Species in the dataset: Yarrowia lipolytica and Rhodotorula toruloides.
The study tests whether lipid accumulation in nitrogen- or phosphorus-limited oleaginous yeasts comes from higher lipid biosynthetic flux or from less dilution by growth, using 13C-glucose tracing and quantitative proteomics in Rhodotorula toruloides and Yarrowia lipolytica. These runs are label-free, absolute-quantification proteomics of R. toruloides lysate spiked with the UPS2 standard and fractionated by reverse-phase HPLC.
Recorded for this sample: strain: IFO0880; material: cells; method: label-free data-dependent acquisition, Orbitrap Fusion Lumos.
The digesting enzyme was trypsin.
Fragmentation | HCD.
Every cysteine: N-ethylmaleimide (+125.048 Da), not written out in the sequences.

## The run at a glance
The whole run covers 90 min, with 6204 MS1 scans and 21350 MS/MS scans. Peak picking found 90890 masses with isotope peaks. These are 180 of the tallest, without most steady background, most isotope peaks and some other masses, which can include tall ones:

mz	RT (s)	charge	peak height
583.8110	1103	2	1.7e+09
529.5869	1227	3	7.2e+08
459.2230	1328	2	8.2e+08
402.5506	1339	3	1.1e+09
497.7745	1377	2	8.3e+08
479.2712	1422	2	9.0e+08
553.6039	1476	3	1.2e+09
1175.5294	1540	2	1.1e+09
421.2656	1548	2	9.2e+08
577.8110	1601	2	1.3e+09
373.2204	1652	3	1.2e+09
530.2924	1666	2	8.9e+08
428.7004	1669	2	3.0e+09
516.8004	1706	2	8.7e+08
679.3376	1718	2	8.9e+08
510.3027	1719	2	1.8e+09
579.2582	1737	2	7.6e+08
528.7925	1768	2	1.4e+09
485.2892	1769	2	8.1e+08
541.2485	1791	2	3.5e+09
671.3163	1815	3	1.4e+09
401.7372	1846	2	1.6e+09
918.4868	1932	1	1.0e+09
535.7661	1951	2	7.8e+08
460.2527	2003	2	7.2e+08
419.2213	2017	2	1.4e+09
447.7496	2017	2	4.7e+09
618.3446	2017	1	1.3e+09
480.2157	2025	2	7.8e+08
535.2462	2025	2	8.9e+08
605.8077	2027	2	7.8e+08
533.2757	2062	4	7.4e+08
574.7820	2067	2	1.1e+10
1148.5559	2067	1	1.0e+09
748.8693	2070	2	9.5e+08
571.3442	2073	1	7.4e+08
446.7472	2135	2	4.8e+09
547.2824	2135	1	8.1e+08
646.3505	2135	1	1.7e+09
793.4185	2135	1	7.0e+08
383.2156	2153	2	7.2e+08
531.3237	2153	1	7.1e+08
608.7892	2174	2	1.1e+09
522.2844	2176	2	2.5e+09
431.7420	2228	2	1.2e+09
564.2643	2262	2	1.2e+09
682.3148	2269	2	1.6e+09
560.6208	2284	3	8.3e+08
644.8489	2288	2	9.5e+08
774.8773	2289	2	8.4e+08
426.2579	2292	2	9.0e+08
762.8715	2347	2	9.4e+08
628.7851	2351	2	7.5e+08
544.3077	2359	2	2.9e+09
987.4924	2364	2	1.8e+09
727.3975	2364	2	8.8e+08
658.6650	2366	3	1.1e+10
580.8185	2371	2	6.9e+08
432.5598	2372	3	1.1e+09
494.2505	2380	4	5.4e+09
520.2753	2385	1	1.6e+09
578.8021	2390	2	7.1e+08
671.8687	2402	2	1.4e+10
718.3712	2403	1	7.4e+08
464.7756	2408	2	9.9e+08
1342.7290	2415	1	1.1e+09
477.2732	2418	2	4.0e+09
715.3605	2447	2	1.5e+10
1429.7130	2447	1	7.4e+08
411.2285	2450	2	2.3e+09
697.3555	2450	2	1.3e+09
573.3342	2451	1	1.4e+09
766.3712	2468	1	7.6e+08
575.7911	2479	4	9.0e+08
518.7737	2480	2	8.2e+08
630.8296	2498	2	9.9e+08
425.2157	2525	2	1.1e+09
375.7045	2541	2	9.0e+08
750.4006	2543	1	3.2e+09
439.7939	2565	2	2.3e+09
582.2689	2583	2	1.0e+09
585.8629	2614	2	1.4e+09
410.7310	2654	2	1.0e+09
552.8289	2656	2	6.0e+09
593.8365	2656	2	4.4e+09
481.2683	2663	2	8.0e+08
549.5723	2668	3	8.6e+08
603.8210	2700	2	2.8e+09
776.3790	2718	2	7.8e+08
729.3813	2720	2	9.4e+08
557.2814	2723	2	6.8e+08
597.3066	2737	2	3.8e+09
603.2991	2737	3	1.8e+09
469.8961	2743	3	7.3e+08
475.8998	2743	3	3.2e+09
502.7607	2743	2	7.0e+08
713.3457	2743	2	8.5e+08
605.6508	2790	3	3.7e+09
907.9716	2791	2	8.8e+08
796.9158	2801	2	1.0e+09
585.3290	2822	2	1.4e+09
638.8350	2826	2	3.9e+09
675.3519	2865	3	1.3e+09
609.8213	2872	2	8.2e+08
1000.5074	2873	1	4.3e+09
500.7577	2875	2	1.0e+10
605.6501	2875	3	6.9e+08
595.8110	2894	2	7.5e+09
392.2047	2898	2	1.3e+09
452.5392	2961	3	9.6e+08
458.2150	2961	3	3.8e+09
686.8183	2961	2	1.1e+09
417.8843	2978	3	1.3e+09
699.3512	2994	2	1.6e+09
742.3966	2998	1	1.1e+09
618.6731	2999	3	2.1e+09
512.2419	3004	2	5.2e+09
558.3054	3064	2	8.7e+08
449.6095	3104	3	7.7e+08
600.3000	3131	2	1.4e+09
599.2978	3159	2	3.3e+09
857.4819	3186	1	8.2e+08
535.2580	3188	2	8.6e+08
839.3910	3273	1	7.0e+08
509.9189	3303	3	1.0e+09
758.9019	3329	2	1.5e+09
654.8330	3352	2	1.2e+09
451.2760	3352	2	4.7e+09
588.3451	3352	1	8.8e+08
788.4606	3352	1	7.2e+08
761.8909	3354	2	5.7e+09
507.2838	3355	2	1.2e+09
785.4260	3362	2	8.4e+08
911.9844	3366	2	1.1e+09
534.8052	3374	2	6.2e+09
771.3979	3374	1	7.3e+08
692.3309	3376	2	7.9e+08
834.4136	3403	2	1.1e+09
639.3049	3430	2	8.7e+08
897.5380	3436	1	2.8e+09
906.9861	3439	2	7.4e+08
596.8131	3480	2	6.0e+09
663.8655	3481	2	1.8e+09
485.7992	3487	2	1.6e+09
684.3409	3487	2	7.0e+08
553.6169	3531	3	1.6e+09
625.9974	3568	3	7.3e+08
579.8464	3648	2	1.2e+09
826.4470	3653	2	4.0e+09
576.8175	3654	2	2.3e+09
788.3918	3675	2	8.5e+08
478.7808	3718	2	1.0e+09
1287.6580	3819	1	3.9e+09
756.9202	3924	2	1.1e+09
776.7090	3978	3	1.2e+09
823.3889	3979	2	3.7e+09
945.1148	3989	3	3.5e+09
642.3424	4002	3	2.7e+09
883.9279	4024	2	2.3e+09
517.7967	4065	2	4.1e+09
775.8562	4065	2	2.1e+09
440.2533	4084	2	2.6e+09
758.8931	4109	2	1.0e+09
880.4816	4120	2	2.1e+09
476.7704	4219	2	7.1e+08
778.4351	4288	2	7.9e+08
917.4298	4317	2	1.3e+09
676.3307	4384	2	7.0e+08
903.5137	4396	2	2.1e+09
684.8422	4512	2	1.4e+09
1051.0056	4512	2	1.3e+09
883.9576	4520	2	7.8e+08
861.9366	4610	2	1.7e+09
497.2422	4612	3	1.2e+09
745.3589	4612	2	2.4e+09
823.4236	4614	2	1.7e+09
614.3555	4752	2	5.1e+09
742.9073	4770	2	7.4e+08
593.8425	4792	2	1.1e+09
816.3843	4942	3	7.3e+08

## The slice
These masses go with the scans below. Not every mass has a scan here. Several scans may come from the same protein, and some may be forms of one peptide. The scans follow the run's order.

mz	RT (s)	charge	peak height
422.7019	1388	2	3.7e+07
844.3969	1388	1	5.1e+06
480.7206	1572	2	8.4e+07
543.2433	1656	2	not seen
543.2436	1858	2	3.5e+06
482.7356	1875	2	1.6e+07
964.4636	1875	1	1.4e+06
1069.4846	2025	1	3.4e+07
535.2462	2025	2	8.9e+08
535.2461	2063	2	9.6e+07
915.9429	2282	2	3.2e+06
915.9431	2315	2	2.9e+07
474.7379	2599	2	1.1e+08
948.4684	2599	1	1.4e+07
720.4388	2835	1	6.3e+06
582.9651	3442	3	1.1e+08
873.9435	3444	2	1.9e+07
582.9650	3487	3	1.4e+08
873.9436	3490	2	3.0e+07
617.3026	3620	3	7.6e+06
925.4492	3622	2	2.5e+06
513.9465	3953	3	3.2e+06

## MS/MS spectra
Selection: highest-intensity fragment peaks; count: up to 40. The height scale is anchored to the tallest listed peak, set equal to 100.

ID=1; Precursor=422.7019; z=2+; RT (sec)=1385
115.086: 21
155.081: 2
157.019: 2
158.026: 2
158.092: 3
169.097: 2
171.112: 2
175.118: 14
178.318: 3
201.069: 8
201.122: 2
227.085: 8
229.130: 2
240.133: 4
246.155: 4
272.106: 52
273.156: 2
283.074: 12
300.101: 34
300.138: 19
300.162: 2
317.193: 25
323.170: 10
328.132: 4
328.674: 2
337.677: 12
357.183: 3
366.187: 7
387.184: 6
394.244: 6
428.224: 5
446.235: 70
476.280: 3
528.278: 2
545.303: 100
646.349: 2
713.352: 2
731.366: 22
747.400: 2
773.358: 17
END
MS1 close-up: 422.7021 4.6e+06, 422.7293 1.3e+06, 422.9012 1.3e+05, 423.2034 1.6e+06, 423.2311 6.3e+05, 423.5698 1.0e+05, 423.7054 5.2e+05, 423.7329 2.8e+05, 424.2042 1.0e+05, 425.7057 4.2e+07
What each peak is:
175.118,y1
246.155,y2
317.193,y3
446.235,y4
545.303,y5
273.156,y5^2
773.358,y6
387.184,y6^2
300.101,b2
158.092,y1-NH3
229.130,y2-NH3
428.224,y4-H2O
528.278,y5-NH3
272.106,a2
300.138,int(CV-CO)
328.132,int(CV)
Top candidate: ACVEAAR [confident, 99%]

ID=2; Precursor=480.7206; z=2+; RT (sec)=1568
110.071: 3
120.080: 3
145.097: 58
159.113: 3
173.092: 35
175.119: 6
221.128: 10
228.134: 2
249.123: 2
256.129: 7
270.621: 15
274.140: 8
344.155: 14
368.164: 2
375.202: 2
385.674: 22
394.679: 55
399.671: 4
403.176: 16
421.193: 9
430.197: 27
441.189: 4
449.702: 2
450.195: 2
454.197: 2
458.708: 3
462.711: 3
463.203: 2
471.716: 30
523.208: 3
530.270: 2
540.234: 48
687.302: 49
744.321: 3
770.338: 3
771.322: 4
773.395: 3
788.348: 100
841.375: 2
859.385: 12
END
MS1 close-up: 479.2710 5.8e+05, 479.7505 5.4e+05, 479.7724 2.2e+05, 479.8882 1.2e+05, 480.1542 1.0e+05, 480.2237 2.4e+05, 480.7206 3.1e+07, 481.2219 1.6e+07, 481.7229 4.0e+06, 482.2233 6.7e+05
What each peak is:
175.119,y1
403.176,y2
540.234,y3
687.302,y4
344.155,y4^2
788.348,y5
394.679,y5^2
859.385,y6
430.197,y6^2
173.092,b2
274.140,b3
523.208,y3-NH3
770.338,y5-H2O
771.322,y5-NH3
385.674,y5-H2O^2
841.375,y6-H2O
421.193,y6-H2O^2
256.129,b3-H2O
145.097,a2
471.716,precursor-H2O^2
221.128,int(TF-CO)
249.123,int(TF)
110.071,imm H
120.080,imm F
Top candidate: TATFHCR [confident, 99%]

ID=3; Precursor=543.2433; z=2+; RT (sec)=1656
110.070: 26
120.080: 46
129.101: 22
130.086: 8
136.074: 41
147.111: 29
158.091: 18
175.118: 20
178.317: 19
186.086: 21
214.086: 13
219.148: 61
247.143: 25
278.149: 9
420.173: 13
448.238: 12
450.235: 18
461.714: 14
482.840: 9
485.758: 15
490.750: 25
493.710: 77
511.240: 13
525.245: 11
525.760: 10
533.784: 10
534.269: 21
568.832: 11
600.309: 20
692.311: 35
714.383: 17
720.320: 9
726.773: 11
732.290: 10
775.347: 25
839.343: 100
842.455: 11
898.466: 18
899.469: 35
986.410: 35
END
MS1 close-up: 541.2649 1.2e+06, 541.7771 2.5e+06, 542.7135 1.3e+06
What each peak is:
147.111,y1
448.238,y4
692.311,y6
839.343,y7
420.173,y7^2
986.410,y8
493.710,y8^2
247.143,b2
129.101,y1-H2O
130.086,y1-NH3
775.347,y7-CH4SO
219.148,a2
511.240,precursor-CH4SO^2
120.080,imm F
Top candidate: VFM[+15.9949]EDEATK [confident, 99%]

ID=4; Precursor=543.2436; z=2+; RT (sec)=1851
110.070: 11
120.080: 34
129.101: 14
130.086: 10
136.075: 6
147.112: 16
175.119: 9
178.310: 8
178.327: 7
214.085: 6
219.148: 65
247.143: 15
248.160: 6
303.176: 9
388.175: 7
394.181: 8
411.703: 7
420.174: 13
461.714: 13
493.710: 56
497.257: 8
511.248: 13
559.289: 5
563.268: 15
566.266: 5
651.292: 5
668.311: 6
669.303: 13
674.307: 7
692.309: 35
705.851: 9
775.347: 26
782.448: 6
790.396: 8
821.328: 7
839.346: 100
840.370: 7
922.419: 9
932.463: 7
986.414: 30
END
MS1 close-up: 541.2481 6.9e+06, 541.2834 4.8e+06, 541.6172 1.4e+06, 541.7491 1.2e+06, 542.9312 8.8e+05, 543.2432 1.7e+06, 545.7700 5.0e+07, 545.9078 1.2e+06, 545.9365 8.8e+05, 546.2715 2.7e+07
Same precursor as scan 3, but 3 min later. The peaks in common include scan 3's b2, y1, y6, y7, y7^2, y8 and y8^2.
What each peak is:
147.112,y1
248.160,y2
563.268,y5
692.309,y6
839.346,y7
420.174,y7^2
986.414,y8
493.710,y8^2
247.143,b2
394.181,b3
129.101,y1-H2O
130.086,y1-NH3
775.347,y7-CH4SO
821.328,y7-H2O
388.175,y7-CH4SO^2
922.419,y8-CH4SO
461.714,y8-CH4SO^2
219.148,a2
511.248,precursor-CH4SO^2
120.080,imm F
Top candidate: VFM[+15.9949]EDEATK [confident, 99%]

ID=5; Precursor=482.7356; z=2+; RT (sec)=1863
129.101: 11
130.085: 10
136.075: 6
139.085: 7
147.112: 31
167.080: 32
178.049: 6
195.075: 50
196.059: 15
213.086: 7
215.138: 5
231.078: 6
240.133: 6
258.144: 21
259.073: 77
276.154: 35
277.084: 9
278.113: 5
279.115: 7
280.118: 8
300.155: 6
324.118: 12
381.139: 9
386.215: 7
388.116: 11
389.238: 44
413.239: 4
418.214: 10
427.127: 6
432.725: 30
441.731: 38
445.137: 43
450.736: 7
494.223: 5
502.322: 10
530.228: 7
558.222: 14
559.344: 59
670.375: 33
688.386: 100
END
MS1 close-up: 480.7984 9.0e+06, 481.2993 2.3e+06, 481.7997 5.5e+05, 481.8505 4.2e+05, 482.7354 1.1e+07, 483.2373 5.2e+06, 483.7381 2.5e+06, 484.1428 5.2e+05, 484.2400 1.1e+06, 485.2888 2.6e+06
What each peak is:
147.112,y1
276.154,y2
389.238,y3
502.322,y4
559.344,y5
688.386,y6
418.214,y7^2
277.084,b2
129.101,y1-H2O
130.085,y1-NH3
258.144,y2-H2O
670.375,y6-H2O
386.215,y7-CH4SO^2
213.086,b2-CH4SO
259.073,b2-H2O
388.116,b3-H2O
445.137,b4-H2O
558.222,b5-H2O
450.736,precursor-CH4SO^2
300.155,int(EGL)
413.239,int(EGLL)
Top candidate: EM[+15.9949]EGLLEK [confident, 99%]

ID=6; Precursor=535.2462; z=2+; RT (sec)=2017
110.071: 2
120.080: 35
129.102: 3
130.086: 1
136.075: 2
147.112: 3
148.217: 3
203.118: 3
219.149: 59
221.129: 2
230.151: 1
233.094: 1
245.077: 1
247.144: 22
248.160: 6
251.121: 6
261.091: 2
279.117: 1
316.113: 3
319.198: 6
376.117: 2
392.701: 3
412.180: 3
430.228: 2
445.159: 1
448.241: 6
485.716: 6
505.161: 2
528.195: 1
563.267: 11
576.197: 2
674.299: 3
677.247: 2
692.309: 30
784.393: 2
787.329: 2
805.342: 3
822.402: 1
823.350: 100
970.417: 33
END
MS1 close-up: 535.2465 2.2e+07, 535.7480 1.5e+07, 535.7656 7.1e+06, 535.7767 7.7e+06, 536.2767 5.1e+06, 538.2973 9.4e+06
Against scan 3, the neutral mass is about 15.99 Da lighter. Shared peaks include scan 3's b2, y1, y4 and y6. Moved by the same mass, divided by the ion's charge: that scan's y7 to 823.350, y7^2 to 412.180, y8 to 970.417, y8^2 to 485.716.
What each peak is:
147.112,y1
248.160,y2
319.198,y3
448.241,y4
563.267,y5
692.309,y6
823.350,y7
412.180,y7^2
970.417,y8
485.716,y8^2
247.144,b2
129.102,y1-H2O
130.086,y1-NH3
230.151,y2-H2O
430.228,y4-H2O
674.299,y6-H2O
805.342,y7-H2O
219.149,a2
233.094,int(ME-CO)
245.077,int(ED)
251.121,int(FM-CO)
261.091,int(ME)
279.117,int(FM)
316.113,int(DEA)
376.117,int(MED)
445.159,int(EDEA)
505.161,int(MEDE)
120.080,imm F
Top candidate: VFMEDEATK [confident, 99%]

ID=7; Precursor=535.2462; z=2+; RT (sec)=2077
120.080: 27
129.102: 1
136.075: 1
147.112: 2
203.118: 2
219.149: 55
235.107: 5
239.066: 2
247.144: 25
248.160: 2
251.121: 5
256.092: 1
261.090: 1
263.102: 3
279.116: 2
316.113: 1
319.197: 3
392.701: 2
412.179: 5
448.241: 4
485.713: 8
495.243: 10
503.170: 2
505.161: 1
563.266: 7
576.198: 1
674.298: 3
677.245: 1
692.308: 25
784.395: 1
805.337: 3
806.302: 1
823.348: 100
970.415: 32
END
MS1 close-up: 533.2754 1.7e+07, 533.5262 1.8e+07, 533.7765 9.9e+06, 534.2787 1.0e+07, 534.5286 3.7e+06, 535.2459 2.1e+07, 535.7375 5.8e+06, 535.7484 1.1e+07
Same precursor as scan 6. Shared peaks include that scan's y3, y4, y5, y6, y7, y7^2, y8 and y8^2.
What each peak is:
147.112,y1
248.160,y2
319.197,y3
448.241,y4
563.266,y5
692.308,y6
823.348,y7
412.179,y7^2
970.415,y8
485.713,y8^2
247.144,b2
129.102,y1-H2O
674.298,y6-H2O
805.337,y7-H2O
219.149,a2
251.121,int(FM-CO)
261.090,int(ME)
279.116,int(FM)
316.113,int(DEA)
505.161,int(MEDE)
120.080,imm F
Top candidate: VFMEDEATK [confident, 99%]

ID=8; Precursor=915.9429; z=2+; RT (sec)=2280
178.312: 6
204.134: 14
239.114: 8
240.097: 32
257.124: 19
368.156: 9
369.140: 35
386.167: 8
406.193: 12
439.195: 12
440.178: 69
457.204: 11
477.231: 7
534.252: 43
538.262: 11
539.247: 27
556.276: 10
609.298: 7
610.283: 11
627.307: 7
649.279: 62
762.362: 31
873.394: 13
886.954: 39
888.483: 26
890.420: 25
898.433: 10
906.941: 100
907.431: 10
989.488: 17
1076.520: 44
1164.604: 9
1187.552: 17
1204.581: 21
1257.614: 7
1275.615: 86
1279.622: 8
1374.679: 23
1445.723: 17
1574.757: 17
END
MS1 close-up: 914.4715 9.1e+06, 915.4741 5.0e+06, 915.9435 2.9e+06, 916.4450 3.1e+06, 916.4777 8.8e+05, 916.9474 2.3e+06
What each peak is:
204.134,y2
406.193,y4
477.231,y5
534.252,y6
649.279,y7
762.362,y8
890.420,y9
989.488,y10
1076.520,y11
1204.581,y12
1275.615,y13
1374.679,y14
1445.723,y15
1574.757,y16
257.124,b2
386.167,b3
457.204,b4
556.276,b5
627.307,b6
873.394,y9-NH3
1187.552,y12-NH3
1257.614,y13-H2O
239.114,b2-H2O
240.097,b2-NH3
368.156,b3-H2O
369.140,b3-NH3
439.195,b4-H2O
440.178,b4-NH3
538.262,b5-H2O
539.247,b5-NH3
609.298,b6-H2O
610.283,b6-NH3
1164.604,b11-H2O
1279.622,b12-H2O
906.941,precursor-H2O^2
907.431,precursor-NH3^2
Top candidate: QQEAVAQSVQLN[+0.9840]GASDGK [confident, 99%]

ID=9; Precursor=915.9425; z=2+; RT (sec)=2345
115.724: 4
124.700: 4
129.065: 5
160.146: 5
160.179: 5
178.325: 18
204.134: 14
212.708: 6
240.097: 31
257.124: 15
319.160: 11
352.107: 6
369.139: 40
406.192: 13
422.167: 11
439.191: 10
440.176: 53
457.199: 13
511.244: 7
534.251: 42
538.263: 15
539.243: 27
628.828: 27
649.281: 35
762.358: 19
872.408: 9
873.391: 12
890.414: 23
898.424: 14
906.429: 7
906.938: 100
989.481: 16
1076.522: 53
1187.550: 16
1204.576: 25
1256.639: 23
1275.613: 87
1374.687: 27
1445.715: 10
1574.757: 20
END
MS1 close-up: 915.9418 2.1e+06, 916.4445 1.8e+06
Same precursor as scan 8. The peaks in common include scan 8's y9, y10, y11, y12, y13, y14, y15 and y16.
What each peak is:
204.134,y2
319.160,y3
406.192,y4
534.251,y6
649.281,y7
762.358,y8
890.414,y9
989.481,y10
1076.522,y11
1204.576,y12
1275.613,y13
1374.687,y14
1445.715,y15
1574.757,y16
257.124,b2
457.199,b4
872.408,y9-H2O
873.391,y9-NH3
1187.550,y12-NH3
240.097,b2-NH3
369.139,b3-NH3
439.191,b4-H2O
440.176,b4-NH3
538.263,b5-H2O
539.243,b5-NH3
906.938,precursor-H2O^2
129.065,int(GA)
Top candidate: QQEAVAQSVQLN[+0.9840]GASDGK [confident, 99%]

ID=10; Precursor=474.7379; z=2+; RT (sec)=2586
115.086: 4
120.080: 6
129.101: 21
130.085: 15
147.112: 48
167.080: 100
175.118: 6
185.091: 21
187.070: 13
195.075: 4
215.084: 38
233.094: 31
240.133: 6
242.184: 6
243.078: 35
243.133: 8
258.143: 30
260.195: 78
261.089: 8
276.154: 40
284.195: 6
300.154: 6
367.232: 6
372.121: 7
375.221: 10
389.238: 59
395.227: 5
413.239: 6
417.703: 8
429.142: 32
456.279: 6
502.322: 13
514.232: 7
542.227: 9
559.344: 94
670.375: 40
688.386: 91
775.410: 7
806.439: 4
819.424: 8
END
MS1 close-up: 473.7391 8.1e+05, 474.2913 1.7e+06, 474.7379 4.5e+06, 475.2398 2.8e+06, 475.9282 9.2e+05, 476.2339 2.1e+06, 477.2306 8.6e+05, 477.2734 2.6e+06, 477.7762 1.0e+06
Compared with scan 5, this peptide measures about 16.00 Da lighter. Recurring here: that scan's y1, y2, y3, y4, y5 and y6. Shifted by that mass: scan 5's b2 to 261.089.
What each peak is:
147.112,y1
276.154,y2
389.238,y3
502.322,y4
559.344,y5
688.386,y6
819.424,y7
261.089,b2
129.101,y1-H2O
130.085,y1-NH3
258.143,y2-H2O
670.375,y6-H2O
243.078,b2-H2O
372.121,b3-H2O
429.142,b4-H2O
542.227,b5-H2O
233.094,a2
187.070,int(EG)
243.133,int(LE)
284.195,int(GLL)
300.154,int(EGL)
413.239,int(EGLL)
Top candidate: EMEGLLEK [confident, 99%]

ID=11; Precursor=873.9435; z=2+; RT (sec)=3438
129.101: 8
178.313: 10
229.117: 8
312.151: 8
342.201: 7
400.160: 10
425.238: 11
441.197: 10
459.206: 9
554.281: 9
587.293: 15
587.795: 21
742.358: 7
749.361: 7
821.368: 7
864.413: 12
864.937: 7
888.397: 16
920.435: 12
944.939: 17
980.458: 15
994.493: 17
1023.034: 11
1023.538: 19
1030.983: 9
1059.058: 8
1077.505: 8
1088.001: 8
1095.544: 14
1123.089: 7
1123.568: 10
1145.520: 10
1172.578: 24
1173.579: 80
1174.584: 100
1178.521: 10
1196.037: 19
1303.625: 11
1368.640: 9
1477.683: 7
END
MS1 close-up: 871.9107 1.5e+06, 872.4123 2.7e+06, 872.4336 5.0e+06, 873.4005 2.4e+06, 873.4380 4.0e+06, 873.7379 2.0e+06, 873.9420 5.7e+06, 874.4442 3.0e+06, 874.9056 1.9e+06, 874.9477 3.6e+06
What each peak is:
1477.683,y13
129.101,y1-H2O
864.937,precursor-H2O^2
Top candidate: LRPDSTVICQGFTGK [tentative, 60%]

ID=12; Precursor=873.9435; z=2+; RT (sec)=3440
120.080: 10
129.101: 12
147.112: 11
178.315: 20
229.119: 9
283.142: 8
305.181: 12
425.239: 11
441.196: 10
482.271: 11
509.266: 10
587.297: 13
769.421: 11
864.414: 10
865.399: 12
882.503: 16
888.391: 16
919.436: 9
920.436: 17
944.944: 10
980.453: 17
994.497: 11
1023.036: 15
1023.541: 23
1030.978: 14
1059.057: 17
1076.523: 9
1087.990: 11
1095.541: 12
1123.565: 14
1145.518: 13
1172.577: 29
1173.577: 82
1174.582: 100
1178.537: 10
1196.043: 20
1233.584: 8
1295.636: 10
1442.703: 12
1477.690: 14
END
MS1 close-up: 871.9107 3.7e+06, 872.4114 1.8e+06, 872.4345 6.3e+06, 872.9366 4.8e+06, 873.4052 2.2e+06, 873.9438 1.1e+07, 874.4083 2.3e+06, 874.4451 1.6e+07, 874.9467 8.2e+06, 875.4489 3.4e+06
What each peak is:
147.112,y1
305.181,y3
509.266,y5
1477.690,y13
482.271,b4
769.421,b7
882.503,b8
1295.636,b11
1442.703,b12
129.101,y1-H2O
120.080,imm F
Top candidate: LRPDSTVICQGFTGK [confident, 99%]

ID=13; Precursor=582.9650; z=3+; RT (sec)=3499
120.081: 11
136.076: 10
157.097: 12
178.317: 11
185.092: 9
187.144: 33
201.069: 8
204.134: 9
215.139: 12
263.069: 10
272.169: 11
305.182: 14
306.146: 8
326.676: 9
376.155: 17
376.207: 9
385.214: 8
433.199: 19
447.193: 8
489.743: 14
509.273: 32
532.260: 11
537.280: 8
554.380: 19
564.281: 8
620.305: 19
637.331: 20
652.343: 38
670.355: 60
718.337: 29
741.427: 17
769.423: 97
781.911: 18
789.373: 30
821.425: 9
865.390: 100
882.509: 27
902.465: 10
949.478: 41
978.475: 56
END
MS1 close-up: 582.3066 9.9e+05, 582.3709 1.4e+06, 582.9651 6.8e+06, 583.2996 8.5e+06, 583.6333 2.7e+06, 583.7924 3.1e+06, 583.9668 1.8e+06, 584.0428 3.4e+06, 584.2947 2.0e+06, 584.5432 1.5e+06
Same neutral mass as scan 12, in a different charge state. Shared peaks include that scan's b7, b8, y3 and y5.
What each peak is:
204.134,y2
305.182,y3
509.273,y5
637.331,y6
865.390,y7
433.199,y7^2
978.475,y8
489.743,y8^2
670.355,b6
769.423,b7
385.214,b7^2
882.509,b8
620.305,y6-NH3
652.343,b6-H2O
326.676,b6-H2O^2
376.207,b7-H2O^2
741.427,a7
306.146,int(GFT)
120.081,imm F
Top candidate: LRPDSTVICQGFTGK [confident, 99%]

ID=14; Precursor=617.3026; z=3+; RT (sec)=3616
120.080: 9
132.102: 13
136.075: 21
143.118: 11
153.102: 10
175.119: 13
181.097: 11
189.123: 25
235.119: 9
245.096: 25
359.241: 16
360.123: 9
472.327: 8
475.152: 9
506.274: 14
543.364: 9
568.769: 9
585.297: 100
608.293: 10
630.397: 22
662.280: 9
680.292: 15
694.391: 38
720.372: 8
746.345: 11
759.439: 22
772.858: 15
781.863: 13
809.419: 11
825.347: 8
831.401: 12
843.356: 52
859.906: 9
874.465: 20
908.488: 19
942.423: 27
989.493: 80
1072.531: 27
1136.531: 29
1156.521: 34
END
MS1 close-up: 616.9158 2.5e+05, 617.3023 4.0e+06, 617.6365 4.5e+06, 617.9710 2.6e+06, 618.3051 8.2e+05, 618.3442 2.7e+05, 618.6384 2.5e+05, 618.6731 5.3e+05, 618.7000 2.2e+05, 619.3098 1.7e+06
What each peak is:
132.102,y1
189.123,y2
694.391,y7
809.419,y8
908.488,y9
680.292,b6
843.356,b7
942.423,b8
1156.521,b10
746.345,b13^2
781.863,b14^2
831.401,b15^2
859.906,b16^2
662.280,b6-H2O
825.347,b7-H2O
772.858,b14-H2O^2
235.119,int(PH)
506.274,int(PHTAV)
136.075,imm Y
Top candidate: KDEYGSYVVDPHTAVGL [confident, 99%]

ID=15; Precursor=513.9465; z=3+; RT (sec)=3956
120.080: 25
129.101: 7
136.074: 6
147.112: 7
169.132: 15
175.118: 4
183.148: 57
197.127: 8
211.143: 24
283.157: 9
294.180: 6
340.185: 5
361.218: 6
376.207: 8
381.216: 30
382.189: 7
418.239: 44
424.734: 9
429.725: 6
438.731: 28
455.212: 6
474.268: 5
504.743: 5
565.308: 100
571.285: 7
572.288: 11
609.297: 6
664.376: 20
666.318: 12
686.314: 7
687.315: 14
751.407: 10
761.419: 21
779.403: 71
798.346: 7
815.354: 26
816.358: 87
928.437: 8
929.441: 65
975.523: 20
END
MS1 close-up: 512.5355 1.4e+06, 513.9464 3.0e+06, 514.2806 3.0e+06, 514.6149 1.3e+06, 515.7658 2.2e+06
What each peak is:
175.118,y1
361.218,y3
418.239,y4
565.308,y5
283.157,y5^2
664.376,y6
381.216,y7^2
609.297,b6
666.318,b7
779.403,b8
438.731,b9^2
975.523,b10
429.725,b9-H2O^2
751.407,a8
169.132,int(PV-CO)
183.148,int(LP-CO)
197.127,int(PV)
211.143,int(LP)
120.080,imm F
Top candidate: AGTEHLGLPVFGSVR [confident, 99%]

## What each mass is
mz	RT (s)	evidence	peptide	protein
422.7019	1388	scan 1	ACVEAAR	threonine synthase (A0A0K3CJ45)
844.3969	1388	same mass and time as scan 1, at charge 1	ACVEAAR	threonine synthase (A0A0K3CJ45)
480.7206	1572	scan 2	TATFHCR	Succinate--CoA ligase [ADP-forming] subunit alpha, mitochondrial (A0A2T0A5U1)
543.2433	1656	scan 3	VFM[+15.9949]EDEATK	Succinate--CoA ligase [ADP-forming] subunit alpha, mitochondrial (A0A2T0A5U1)
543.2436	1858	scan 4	VFM[+15.9949]EDEATK	Succinate--CoA ligase [ADP-forming] subunit alpha, mitochondrial (A0A2T0A5U1)
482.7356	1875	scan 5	EM[+15.9949]EGLLEK	threonine synthase (A0A0K3CJ45)
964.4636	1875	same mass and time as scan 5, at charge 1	EM[+15.9949]EGLLEK	threonine synthase (A0A0K3CJ45)
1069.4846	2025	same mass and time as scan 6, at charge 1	VFMEDEATK	Succinate--CoA ligase [ADP-forming] subunit alpha, mitochondrial (A0A2T0A5U1)
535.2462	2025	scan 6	VFMEDEATK	Succinate--CoA ligase [ADP-forming] subunit alpha, mitochondrial (A0A2T0A5U1)
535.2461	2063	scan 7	VFMEDEATK	Succinate--CoA ligase [ADP-forming] subunit alpha, mitochondrial (A0A2T0A5U1)
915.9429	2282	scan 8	QQEAVAQSVQLN[+0.9840]GASDGK	threonine synthase (A0A0K3CJ45)
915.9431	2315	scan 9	QQEAVAQSVQLN[+0.9840]GASDGK	threonine synthase (A0A0K3CJ45)
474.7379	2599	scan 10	EMEGLLEK	threonine synthase (A0A0K3CJ45)
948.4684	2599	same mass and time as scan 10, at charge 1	EMEGLLEK	threonine synthase (A0A0K3CJ45)
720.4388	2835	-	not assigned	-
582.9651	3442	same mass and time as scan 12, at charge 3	LRPDSTVICQGFTGK	Succinate--CoA ligase [ADP-forming] subunit alpha, mitochondrial (A0A2T0A5U1)
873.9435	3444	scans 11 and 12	LRPDSTVICQGFTGK	Succinate--CoA ligase [ADP-forming] subunit alpha, mitochondrial (A0A2T0A5U1)
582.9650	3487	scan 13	LRPDSTVICQGFTGK	Succinate--CoA ligase [ADP-forming] subunit alpha, mitochondrial (A0A2T0A5U1)
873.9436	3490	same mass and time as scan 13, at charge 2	LRPDSTVICQGFTGK	Succinate--CoA ligase [ADP-forming] subunit alpha, mitochondrial (A0A2T0A5U1)
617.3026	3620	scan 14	KDEYGSYVVDPHTAVGL	threonine synthase (A0A0K3CJ45)
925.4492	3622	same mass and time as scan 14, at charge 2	KDEYGSYVVDPHTAVGL	threonine synthase (A0A0K3CJ45)
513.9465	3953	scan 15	AGTEHLGLPVFGSVR	Succinate--CoA ligase [ADP-forming] subunit alpha, mitochondrial (A0A2T0A5U1)

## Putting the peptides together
- Scans 1, 5, 8, 9, 10 and 14: 4 peptides of threonine synthase (FGENESH: predicted gene_11.46, A0A0K3CJ45). These scans cover residues 351-368, 463-469, 493-509 and 599-606 of its 642 residues.
- Scans 2, 3, 4, 6, 7, 12, 13 and 15: 4 peptides of Succinate--CoA ligase [ADP-forming] subunit alpha, mitochondrial (AAT19DRAFT_16144, A0A2T0A5U1). These scans cover residues 41-62, 80-94 and 235-243 of its 337 residues. Scan 11 may belong here too.